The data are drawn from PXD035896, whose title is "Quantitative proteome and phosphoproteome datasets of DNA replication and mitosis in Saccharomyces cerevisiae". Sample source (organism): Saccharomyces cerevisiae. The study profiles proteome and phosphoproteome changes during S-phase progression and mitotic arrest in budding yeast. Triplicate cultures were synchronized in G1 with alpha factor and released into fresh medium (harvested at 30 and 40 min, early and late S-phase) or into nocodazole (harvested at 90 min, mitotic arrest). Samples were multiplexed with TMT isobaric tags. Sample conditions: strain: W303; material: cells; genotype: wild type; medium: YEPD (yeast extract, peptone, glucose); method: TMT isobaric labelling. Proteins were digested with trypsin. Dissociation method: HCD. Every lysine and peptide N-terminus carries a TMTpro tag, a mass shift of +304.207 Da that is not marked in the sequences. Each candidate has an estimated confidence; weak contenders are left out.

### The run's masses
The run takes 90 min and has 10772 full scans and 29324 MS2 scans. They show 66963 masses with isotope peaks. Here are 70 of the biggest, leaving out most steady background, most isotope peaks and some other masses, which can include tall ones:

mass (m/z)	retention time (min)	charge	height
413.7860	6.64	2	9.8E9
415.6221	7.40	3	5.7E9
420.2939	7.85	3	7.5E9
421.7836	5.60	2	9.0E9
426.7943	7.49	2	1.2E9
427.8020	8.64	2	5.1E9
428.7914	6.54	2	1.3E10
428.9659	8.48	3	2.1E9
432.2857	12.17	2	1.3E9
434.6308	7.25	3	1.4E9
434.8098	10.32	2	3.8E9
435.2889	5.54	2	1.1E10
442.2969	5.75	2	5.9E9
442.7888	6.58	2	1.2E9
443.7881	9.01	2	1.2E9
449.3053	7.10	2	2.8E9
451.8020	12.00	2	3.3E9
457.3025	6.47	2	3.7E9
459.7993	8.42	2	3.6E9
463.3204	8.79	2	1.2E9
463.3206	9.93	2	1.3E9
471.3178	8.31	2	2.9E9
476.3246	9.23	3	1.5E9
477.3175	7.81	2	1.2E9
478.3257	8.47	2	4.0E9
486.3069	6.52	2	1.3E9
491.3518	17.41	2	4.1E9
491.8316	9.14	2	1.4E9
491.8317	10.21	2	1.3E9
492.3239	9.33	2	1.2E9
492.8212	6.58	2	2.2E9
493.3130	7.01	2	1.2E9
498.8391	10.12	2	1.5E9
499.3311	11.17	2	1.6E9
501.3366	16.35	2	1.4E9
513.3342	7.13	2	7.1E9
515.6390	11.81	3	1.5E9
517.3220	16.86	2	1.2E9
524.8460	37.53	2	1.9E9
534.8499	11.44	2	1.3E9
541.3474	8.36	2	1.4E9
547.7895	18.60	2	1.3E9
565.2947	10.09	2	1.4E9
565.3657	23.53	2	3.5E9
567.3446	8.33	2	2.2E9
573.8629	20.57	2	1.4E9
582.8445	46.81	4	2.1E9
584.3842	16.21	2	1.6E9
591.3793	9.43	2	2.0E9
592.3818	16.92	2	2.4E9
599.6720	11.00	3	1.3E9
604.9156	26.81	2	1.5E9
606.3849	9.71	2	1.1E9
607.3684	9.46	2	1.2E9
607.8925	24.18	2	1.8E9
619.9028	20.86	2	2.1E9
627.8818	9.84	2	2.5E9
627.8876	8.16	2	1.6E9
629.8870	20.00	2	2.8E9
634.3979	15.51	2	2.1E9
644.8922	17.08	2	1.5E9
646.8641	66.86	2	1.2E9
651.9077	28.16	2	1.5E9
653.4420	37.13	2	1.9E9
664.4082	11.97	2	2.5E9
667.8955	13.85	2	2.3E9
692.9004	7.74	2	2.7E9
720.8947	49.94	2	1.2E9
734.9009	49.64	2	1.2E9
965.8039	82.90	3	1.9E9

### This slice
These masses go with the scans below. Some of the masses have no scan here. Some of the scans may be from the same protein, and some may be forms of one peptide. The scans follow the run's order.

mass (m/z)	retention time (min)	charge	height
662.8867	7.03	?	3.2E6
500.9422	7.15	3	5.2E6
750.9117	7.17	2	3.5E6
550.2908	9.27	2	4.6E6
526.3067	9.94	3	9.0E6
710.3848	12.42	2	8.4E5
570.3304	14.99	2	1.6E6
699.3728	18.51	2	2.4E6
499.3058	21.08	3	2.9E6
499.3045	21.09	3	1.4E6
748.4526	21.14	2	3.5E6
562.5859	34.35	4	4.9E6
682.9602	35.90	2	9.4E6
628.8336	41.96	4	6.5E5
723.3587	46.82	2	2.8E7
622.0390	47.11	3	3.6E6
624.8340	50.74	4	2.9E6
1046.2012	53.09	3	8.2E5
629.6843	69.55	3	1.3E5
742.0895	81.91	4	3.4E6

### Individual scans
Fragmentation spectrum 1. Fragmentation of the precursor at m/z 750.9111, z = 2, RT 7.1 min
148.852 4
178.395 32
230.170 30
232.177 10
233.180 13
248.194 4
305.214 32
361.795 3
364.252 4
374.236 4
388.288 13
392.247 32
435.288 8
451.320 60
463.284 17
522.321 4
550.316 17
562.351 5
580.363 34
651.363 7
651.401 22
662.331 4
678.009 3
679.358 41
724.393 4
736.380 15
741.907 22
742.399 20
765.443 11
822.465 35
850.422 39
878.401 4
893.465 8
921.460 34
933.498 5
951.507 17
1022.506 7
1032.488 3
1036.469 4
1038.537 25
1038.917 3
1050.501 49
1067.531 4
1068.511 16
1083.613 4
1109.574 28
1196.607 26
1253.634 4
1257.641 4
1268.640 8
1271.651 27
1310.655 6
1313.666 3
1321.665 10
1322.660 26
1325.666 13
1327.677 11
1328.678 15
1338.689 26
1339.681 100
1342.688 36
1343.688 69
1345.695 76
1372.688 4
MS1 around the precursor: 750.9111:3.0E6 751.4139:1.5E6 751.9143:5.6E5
Plausible peptides:
* SASEGNAEK | very strong
Source protein: Shuttling pre-60S factor ECM1 (ECM1, P39715)
Matched peaks: 305.214 -> cleaved tag | 364.252 -> a1 | 392.247 -> b1 | 435.288 -> a2 | 451.320 -> y1 | 463.284 -> b2 | 522.321 -> a3 | 550.316 -> b3 | 562.351 -> y2-H2O | 580.363 -> y2 | 651.363 -> a4 | 651.401 -> y3 | 679.358 -> b4 | 736.380 -> b5 | 741.907 -> parent-H2O++ | 742.399 -> parent-NH3++ | 765.443 -> y4 | 822.465 -> y5 | 850.422 -> b6 | 893.465 -> a7 | 921.460 -> b7 | 933.498 -> y6-H2O | 951.507 -> y6 | 1022.506 -> a8 | 1032.488 -> b8-H2O | 1038.537 -> y7 | 1050.501 -> b8 | 1109.574 -> y8

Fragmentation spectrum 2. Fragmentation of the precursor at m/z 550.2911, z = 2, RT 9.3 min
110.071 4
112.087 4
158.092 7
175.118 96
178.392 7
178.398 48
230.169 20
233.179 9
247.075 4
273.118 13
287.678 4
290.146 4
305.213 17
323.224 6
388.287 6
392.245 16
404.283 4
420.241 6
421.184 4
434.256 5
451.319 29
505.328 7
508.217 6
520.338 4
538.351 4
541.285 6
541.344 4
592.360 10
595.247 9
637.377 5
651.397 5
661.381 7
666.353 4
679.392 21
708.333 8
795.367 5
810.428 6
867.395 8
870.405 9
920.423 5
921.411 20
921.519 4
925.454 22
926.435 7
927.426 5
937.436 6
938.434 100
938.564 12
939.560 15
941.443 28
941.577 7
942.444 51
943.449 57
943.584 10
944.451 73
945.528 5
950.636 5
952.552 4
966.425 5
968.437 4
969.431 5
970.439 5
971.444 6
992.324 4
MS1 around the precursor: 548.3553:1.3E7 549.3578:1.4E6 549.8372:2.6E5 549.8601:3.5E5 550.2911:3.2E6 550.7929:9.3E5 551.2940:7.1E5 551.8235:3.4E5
Plausible peptides:
* SISSMDR | very strong
Source protein: Shuttling pre-60S factor ECM1 (ECM1, P39715)
Matched peaks: 112.087 -> imm. R-NH3 | 158.092 -> y1-NH3 | 175.118 -> y1 | 273.118 -> y2-NH3 | 290.146 -> y2 | 305.213 -> cleaved tag | 392.245 -> b1 | 421.184 -> y3 | 505.328 -> b2 | 508.217 -> y4 | 541.285 -> parent-H2O++ | 592.360 -> b3 | 595.247 -> y5 | 651.397 -> a4 | 661.381 -> b4-H2O | 679.392 -> b4 | 708.333 -> y6 | 810.428 -> b5 | 925.454 -> b6

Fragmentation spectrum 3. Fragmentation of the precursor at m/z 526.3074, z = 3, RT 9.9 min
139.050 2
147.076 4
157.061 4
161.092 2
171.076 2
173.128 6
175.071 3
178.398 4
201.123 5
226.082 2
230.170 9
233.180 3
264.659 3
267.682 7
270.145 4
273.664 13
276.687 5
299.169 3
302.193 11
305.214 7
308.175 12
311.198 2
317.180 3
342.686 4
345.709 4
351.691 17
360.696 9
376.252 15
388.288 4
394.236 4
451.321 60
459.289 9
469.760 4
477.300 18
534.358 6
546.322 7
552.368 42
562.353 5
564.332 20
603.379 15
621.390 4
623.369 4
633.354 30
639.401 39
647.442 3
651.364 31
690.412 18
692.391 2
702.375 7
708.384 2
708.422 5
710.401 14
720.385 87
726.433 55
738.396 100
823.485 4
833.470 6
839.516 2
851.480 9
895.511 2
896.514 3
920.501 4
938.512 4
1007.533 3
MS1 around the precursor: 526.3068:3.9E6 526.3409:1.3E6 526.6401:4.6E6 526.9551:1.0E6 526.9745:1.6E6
Plausible peptides:
* ATSSSISSTK | very strong
Source protein: Large ribosomal subunit protein bL21m (MRPL49, P40858)
Matched peaks: 147.076 -> internal-SS-CO | 157.061 -> internal-SS-H2O | 173.128 -> internal-SI-CO | 175.071 -> internal-SS | 201.123 -> internal-SI | 267.682 -> y2-H2O++ | 276.687 -> y2++ | 305.214 -> cleaved tag | 311.198 -> y3-H2O++ | 376.252 -> b1 | 451.321 -> y1 | 459.289 -> b2-H2O | 477.300 -> b2 | 534.358 -> y2-H2O | 546.322 -> b3-H2O | 552.368 -> y2 | 564.332 -> b3 | 621.390 -> y3-H2O | 623.369 -> a4 | 633.354 -> b4-H2O | 639.401 -> y3 | 651.364 -> b4 | 708.422 -> y4-H2O | 710.401 -> a5 | 720.385 -> b5-H2O | 726.433 -> y4 | 738.396 -> b5 | 823.485 -> a6 | 833.470 -> b6-H2O | 839.516 -> y5 | 851.480 -> b6 | 920.501 -> b7-H2O | 938.512 -> b7 | 1007.533 -> b8-H2O

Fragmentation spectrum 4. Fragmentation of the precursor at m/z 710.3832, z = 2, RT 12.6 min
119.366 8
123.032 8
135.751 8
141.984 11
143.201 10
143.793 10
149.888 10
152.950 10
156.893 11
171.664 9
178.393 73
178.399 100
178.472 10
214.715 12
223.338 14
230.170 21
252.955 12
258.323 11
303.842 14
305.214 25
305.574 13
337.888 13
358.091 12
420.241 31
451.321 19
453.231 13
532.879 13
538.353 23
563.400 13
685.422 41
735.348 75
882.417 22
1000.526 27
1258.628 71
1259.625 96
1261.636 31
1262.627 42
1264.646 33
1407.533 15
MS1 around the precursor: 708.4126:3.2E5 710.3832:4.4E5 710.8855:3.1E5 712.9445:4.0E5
Plausible peptides:
* DAEDFSK | strong
Source protein: Dolichyl-phosphate-mannose--protein mannosyltransferase 2 (PMT2, P31382)
Matched peaks: 305.214 -> cleaved tag | 420.241 -> b1 | 451.321 -> y1 | 538.353 -> y2 | 685.422 -> y3 | 735.348 -> b4 | 882.417 -> b5 | 1000.526 -> y6

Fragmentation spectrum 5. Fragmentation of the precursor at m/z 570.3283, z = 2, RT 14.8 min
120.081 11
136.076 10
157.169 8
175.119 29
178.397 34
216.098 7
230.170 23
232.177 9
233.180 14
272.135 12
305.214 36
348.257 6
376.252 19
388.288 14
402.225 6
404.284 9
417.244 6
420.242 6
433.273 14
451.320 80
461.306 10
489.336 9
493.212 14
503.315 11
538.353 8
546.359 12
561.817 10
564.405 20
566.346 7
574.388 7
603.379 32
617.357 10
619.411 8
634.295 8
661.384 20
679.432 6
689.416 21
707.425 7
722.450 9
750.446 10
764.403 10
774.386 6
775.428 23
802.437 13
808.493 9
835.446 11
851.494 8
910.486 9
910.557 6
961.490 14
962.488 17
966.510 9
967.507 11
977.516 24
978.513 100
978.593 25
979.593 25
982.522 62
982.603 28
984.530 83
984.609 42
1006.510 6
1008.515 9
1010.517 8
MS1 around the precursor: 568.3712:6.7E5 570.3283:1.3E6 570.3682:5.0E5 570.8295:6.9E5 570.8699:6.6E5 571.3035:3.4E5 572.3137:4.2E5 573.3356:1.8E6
Plausible peptides:
* ALNFTNR | strong
Source protein: Shuttling pre-60S factor ECM1 (ECM1, P39715)
Matched peaks: 120.081 -> imm. F | 175.119 -> y1 | 272.135 -> y2-NH3 | 305.214 -> cleaved tag | 348.257 -> a1 | 376.252 -> b1 | 489.336 -> b2 | 561.817 -> parent-NH3++ | 603.379 -> b3 | 634.295 -> y5-NH3 | 722.450 -> a4 | 750.446 -> b4 | 764.403 -> y6 | 851.494 -> b5

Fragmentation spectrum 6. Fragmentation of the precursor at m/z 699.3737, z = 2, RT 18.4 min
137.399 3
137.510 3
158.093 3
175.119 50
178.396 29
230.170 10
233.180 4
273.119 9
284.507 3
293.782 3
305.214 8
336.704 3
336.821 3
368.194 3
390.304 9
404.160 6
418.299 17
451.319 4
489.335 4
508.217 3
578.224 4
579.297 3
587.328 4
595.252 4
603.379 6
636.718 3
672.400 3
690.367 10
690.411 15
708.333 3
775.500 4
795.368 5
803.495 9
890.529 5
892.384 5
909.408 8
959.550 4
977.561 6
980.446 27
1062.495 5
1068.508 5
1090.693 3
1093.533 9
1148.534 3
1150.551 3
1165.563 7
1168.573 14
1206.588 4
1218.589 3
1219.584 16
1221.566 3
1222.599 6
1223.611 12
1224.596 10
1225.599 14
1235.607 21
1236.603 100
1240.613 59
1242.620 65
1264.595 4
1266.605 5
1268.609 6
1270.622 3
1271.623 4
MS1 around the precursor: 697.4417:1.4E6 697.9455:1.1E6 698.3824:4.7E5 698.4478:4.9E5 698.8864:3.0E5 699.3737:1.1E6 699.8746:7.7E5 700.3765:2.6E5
Compared with scan 2, the neutral mass is about 298.17 Da heavier. Recurring here: that scan's y1, y4, y5 and y6. Shifted by that mass: scan 2's b1 to 690.411 (b4 here), b2 to 803.495 (b5 here), b3 to 890.529 (b6 here), b4 to 977.561 (b7 here).
Plausible peptides:
* LANSISSMDR | very strong
Source protein: Shuttling pre-60S factor ECM1 (ECM1, P39715)
Matched peaks: 158.093 -> y1-NH3 | 175.119 -> y1 | 273.119 -> y2-NH3 | 305.214 -> cleaved tag | 390.304 -> a1 | 404.160 -> y3-NH3 | 418.299 -> b1 | 489.335 -> b2 | 508.217 -> y4 | 578.224 -> y5-NH3 | 595.252 -> y5 | 603.379 -> b3 | 672.400 -> b4-H2O | 690.367 -> parent-H2O++ | 690.411 -> b4 | 708.333 -> y6 | 775.500 -> a5 | 795.368 -> y7 | 803.495 -> b5 | 890.529 -> b6 | 892.384 -> y8-NH3 | 909.408 -> y8 | 959.550 -> b7-H2O | 977.561 -> b7 | 980.446 -> y9 | 1206.588 -> b9-NH3

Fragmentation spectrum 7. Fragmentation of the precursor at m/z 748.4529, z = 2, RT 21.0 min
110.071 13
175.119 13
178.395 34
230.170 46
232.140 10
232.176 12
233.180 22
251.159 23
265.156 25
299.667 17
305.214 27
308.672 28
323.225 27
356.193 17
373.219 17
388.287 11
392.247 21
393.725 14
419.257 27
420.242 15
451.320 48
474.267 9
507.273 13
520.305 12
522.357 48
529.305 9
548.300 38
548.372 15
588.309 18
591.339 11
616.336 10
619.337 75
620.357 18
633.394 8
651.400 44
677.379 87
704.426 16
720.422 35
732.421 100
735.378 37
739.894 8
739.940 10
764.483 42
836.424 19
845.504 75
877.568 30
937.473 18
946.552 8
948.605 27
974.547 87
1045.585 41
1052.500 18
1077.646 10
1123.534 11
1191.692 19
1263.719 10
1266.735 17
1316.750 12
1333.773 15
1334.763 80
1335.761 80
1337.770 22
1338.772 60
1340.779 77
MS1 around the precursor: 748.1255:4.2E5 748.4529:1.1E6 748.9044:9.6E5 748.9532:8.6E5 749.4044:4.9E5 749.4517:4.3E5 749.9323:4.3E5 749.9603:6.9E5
Plausible peptides:
* NEALLEAK | very strong
Source protein: Shuttling pre-60S factor ECM1 (ECM1, P39715)
Matched peaks: 305.214 -> cleaved tag | 419.257 -> b1 | 451.320 -> y1 | 520.305 -> a2 | 522.357 -> y2 | 548.300 -> b2 | 591.339 -> a3 | 619.337 -> b3 | 633.394 -> y3-H2O | 651.400 -> y3 | 704.426 -> a4 | 732.421 -> b4 | 739.940 -> parent-NH3++ | 764.483 -> y4 | 845.504 -> b5 | 877.568 -> y5 | 946.552 -> a6 | 948.605 -> y6 | 974.547 -> b6 | 1045.585 -> b7 | 1077.646 -> y7

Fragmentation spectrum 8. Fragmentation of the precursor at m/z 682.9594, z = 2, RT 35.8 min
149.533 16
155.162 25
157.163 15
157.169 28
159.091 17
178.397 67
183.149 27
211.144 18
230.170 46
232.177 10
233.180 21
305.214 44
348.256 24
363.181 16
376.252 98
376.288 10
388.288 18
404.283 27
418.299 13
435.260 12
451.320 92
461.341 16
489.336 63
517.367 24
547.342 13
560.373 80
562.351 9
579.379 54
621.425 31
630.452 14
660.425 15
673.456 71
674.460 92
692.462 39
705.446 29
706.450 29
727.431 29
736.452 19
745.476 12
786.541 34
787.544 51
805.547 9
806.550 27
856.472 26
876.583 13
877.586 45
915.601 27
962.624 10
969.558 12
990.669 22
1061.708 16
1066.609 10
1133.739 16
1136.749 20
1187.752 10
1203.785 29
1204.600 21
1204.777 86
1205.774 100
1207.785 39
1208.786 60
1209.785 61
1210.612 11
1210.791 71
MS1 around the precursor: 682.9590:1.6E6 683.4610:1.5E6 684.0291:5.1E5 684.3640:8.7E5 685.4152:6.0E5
Plausible peptides:
* AIALIQK | very strong
Source protein: Transcription initiation factor TFIID subunit 4 (TAF4, P50105)
Matched peaks: 305.214 -> cleaved tag | 348.256 -> a1 | 376.252 -> b1 | 451.320 -> y1 | 461.341 -> a2 | 489.336 -> b2 | 560.373 -> b3 | 562.351 -> y2-NH3 | 579.379 -> y2 | 673.456 -> b4 | 692.462 -> y3 | 786.541 -> b5 | 805.547 -> y4 | 876.583 -> y5

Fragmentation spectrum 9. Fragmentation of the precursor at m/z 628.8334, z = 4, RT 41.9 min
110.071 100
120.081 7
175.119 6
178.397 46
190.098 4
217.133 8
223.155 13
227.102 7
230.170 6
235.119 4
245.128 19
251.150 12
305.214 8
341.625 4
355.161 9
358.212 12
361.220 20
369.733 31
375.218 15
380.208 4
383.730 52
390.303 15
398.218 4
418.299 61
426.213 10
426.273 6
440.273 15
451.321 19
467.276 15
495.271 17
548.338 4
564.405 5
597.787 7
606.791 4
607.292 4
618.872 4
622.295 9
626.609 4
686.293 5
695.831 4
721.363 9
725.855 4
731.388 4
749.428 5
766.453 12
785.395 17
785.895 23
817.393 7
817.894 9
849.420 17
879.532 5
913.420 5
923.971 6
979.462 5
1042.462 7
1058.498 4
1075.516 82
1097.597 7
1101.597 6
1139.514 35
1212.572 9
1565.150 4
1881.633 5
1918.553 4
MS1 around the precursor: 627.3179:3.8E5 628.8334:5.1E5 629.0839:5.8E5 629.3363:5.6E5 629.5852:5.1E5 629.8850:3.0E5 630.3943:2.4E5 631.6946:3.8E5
Plausible peptides:
* IPNHLPFLHPEQVSNYM[Oxidation]R | very strong
Source protein: Transcription initiation factor TFIID subunit 4 (TAF4, P50105)
Matched peaks: 110.071 -> imm. H | 120.081 -> imm. F | 175.119 -> y1 | 217.133 -> internal-PF-CO | 223.155 -> internal-HL-CO | 227.102 -> internal-PE | 235.119 -> internal-HP | 245.128 -> internal-PF | 251.150 -> internal-HL | 305.214 -> cleaved tag | 355.161 -> internal-PEQ | 358.212 -> internal-LPF | 375.218 -> b4-NH3++ | 383.730 -> b4++ | 390.303 -> a1 | 398.218 -> internal-FLH | 418.299 -> b1 | 440.273 -> b5++ | 495.271 -> internal-HLPF | 618.872 -> b8++ | 622.295 -> y5-CH4SO | 686.293 -> y5 | 721.363 -> y6-CH4SO | 749.428 -> b4-NH3 | 766.453 -> b4 | 785.395 -> y13-CH4SO++ | 785.895 -> y13-CH4SO++ M+1 | 817.393 -> y13++ | 817.894 -> y13++ M+1 | 849.420 -> y7-CH4SO | 879.532 -> b5 | 913.420 -> y7 | 1042.462 -> y8 | 1075.516 -> y9-CH4SO | 1139.514 -> y9 | 1212.572 -> y10-CH4SO

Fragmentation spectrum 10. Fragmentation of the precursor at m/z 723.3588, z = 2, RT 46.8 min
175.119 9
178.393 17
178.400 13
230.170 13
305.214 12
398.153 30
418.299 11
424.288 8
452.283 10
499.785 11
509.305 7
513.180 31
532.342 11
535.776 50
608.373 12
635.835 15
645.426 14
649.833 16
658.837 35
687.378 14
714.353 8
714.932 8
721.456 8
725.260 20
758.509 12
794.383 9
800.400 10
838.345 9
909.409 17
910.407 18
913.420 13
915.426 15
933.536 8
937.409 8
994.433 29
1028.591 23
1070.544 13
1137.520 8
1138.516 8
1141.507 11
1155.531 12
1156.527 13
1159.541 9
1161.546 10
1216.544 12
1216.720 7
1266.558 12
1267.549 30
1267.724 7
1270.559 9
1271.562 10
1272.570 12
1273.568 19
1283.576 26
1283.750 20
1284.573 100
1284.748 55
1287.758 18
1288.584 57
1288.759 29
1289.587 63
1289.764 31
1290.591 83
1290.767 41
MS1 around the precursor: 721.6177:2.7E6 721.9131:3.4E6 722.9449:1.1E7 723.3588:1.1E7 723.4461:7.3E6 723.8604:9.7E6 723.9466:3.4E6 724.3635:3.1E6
Plausible peptides:
* FGVLPDDVEE, carrying a sodium ion in place of a proton (+21.982 Da) at an undetermined site | weak
Source protein: Shuttling pre-60S factor ECM1 (ECM1, P39715), if the peptide is right
Matched peaks: 305.214 -> cleaved tag | 398.153 -> y3 | 424.288 -> a1 | 452.283 -> b1 | 509.305 -> b2 | 513.180 -> y4 | 608.373 -> b3 | 714.353 -> parent-H2O++ | 721.456 -> b4 | 725.260 -> y6 | 838.345 -> y7 | 933.536 -> b6 | 937.409 -> y8 | 994.433 -> y9

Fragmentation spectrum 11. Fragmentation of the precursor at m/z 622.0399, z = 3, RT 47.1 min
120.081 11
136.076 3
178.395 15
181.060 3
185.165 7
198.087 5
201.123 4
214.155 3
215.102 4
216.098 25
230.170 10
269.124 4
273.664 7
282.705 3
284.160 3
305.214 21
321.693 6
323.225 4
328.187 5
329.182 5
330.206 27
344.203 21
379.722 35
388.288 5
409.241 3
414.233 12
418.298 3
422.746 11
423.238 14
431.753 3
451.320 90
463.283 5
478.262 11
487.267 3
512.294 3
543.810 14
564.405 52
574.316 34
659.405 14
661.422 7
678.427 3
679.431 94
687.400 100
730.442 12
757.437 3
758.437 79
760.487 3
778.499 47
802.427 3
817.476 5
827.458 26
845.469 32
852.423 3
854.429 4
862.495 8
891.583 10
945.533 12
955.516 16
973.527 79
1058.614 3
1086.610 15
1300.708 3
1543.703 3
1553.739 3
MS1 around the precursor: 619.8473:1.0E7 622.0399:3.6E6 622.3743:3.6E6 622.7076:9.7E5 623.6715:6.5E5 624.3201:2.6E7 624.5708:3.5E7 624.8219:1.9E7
Plausible peptides:
* KDM[Oxidation]SVDIK | weak
Source protein: DNA repair protein RAD50 (RAD50, P12753), if the peptide is right
Matched peaks: 282.705 -> y2++ | 305.214 -> cleaved tag | 328.187 -> internal-VDI | 451.320 -> y1 | 543.810 -> b4++ | 564.405 -> y2 | 661.422 -> y3-H2O | 679.431 -> y3 | 760.487 -> y4-H2O | 778.499 -> y4 | 1058.614 -> a4 | 1086.610 -> b4 | 1300.708 -> b6

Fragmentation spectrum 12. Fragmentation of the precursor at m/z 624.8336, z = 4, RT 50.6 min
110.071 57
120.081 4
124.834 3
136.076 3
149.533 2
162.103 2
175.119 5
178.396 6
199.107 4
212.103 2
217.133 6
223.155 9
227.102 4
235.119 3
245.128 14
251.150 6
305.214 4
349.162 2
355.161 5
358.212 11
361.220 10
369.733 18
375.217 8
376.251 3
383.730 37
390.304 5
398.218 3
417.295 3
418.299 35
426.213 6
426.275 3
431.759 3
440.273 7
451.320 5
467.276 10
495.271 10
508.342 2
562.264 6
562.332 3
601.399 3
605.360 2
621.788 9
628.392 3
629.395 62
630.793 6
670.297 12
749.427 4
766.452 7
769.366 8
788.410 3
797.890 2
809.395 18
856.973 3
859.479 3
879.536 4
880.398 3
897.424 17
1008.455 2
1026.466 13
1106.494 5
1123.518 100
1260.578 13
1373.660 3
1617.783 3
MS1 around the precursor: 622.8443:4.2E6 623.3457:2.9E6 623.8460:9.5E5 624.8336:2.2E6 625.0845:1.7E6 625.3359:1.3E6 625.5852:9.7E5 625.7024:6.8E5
Against scan 9, this peptide measures about 16.00 Da lighter. The peaks in common include scan 9's b1, b4, b4++, b5, b5++ and y1. Moved by the same mass, divided by the ion's charge: that scan's y5 to 670.297, y7 to 897.424, y8 to 1026.466, y9 to 1123.518, y13++ to 809.395.
Plausible peptides:
* IPNHLPFLHPEQVSNYMR | very strong
Source protein: Transcription initiation factor TFIID subunit 4 (TAF4, P50105)
Matched peaks: 110.071 -> imm. H | 120.081 -> imm. F | 136.076 -> imm. Y | 175.119 -> y1 | 199.107 -> internal-PE-CO | 212.103 -> internal-PN | 217.133 -> internal-PF-CO | 223.155 -> internal-HL-CO | 227.102 -> internal-PE | 235.119 -> internal-HP | 245.128 -> internal-PF | 251.150 -> internal-HL | 305.214 -> cleaved tag | 349.162 -> internal-PNH | 355.161 -> internal-PEQ | 358.212 -> internal-LPF | 375.217 -> b4-NH3++ | 383.730 -> b4++ | 390.304 -> a1 | 398.218 -> internal-FLH | 418.299 -> b1 | 431.759 -> b5-NH3++ | 440.273 -> b5++ | 495.271 -> internal-HLPF | 562.264 -> y9++ | 562.332 -> b7++ | 601.399 -> a3 | 621.788 -> y10-H2O++ | 629.395 -> b3 | 630.793 -> y10++ | 670.297 -> y5 | 749.427 -> b4-NH3 | 766.452 -> b4 | 769.366 -> y6 | 809.395 -> y13++ | 879.536 -> b5 | 880.398 -> y7-NH3 | 897.424 -> y7 | 1008.455 -> y8-H2O | 1026.466 -> y8 | 1106.494 -> y9-NH3 | 1123.518 -> y9 | 1260.578 -> y10 | 1373.660 -> y11 | 1617.783 -> y13

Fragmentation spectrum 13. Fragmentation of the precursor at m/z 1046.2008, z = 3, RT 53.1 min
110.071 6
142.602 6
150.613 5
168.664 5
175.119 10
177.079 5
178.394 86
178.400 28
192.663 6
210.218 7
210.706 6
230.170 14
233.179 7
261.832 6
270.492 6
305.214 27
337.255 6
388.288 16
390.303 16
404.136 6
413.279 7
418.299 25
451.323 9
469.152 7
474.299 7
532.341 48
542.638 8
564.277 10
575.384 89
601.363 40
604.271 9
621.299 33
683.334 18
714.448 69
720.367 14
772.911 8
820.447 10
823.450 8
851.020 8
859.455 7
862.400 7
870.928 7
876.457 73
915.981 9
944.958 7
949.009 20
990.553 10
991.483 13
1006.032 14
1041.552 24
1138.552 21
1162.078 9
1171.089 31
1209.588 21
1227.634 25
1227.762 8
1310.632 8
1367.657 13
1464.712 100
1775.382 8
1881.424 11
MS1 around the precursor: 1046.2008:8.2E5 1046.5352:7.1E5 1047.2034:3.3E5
Plausible peptides: unknown

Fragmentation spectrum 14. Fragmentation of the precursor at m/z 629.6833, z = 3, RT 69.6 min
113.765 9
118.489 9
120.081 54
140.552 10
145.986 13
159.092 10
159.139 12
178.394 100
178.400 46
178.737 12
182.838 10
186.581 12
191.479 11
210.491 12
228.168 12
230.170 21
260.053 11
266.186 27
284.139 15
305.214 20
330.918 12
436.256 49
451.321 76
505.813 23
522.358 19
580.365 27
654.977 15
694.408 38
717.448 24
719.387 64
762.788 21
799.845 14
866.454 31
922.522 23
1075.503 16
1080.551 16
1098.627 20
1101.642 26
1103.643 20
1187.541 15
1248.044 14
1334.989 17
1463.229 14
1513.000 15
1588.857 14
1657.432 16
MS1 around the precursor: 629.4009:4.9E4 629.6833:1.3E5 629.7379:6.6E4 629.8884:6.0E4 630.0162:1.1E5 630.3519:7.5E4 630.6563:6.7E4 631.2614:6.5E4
Plausible peptides:
* MPWFVDINEK | very strong
Source protein: Maintenance of telomere capping protein 4 (MTC4, P38335)
Matched peaks: 120.081 -> imm. F | 159.092 -> imm. W | 305.214 -> cleaved tag | 436.256 -> b1 | 451.321 -> y1 | 580.365 -> y2 | 694.408 -> y3 | 719.387 -> b3 | 866.454 -> b4 | 922.522 -> y5 | 1080.551 -> b6

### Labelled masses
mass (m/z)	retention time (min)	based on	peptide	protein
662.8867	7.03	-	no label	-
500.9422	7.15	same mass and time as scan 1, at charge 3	SASEGNAEK	ECM1
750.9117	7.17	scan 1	SASEGNAEK	ECM1
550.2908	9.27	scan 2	SISSMDR	ECM1
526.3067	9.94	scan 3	ATSSSISSTK	MRPL49
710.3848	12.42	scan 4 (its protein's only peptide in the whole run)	DAEDFSK	PMT2 (rests on one peptide)
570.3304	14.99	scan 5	ALNFTNR	ECM1
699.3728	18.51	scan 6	LANSISSMDR	ECM1
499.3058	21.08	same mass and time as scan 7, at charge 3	NEALLEAK	ECM1
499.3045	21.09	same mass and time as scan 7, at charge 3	NEALLEAK	ECM1
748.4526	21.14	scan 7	NEALLEAK	ECM1
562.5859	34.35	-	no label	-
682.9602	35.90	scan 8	AIALIQK	TAF4
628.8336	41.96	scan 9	IPNHLPFLHPEQVSNYM[Oxidation]R	TAF4
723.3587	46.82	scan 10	FGVLPDDVEE with a sodium ion in place of a proton (+21.982 Da); the site is not settled (only a guess)	ECM1, if the peptide is right
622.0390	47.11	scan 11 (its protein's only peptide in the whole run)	KDM[Oxidation]SVDIK (only a guess)	RAD50, if the peptide is right (rests on one peptide)
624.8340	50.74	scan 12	IPNHLPFLHPEQVSNYMR	TAF4
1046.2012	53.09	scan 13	no label	-
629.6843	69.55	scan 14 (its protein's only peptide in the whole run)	MPWFVDINEK	MTC4 (rests on one peptide)
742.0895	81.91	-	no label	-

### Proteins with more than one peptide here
- Scans 1, 2, 5, 6 and 7: 5 peptides of Shuttling pre-60S factor ECM1 (ECM1, P39715). These scans cover residues 71-78, 101-110, 116-122 and 169-177 of its 212 residues. Scan 10 may belong here too.
- Scans 8, 9 and 12: 2 peptides of Transcription initiation factor TFIID subunit 4 (TAF4, P50105). These scans cover residues 180-197 and 261-267 of its 388 residues.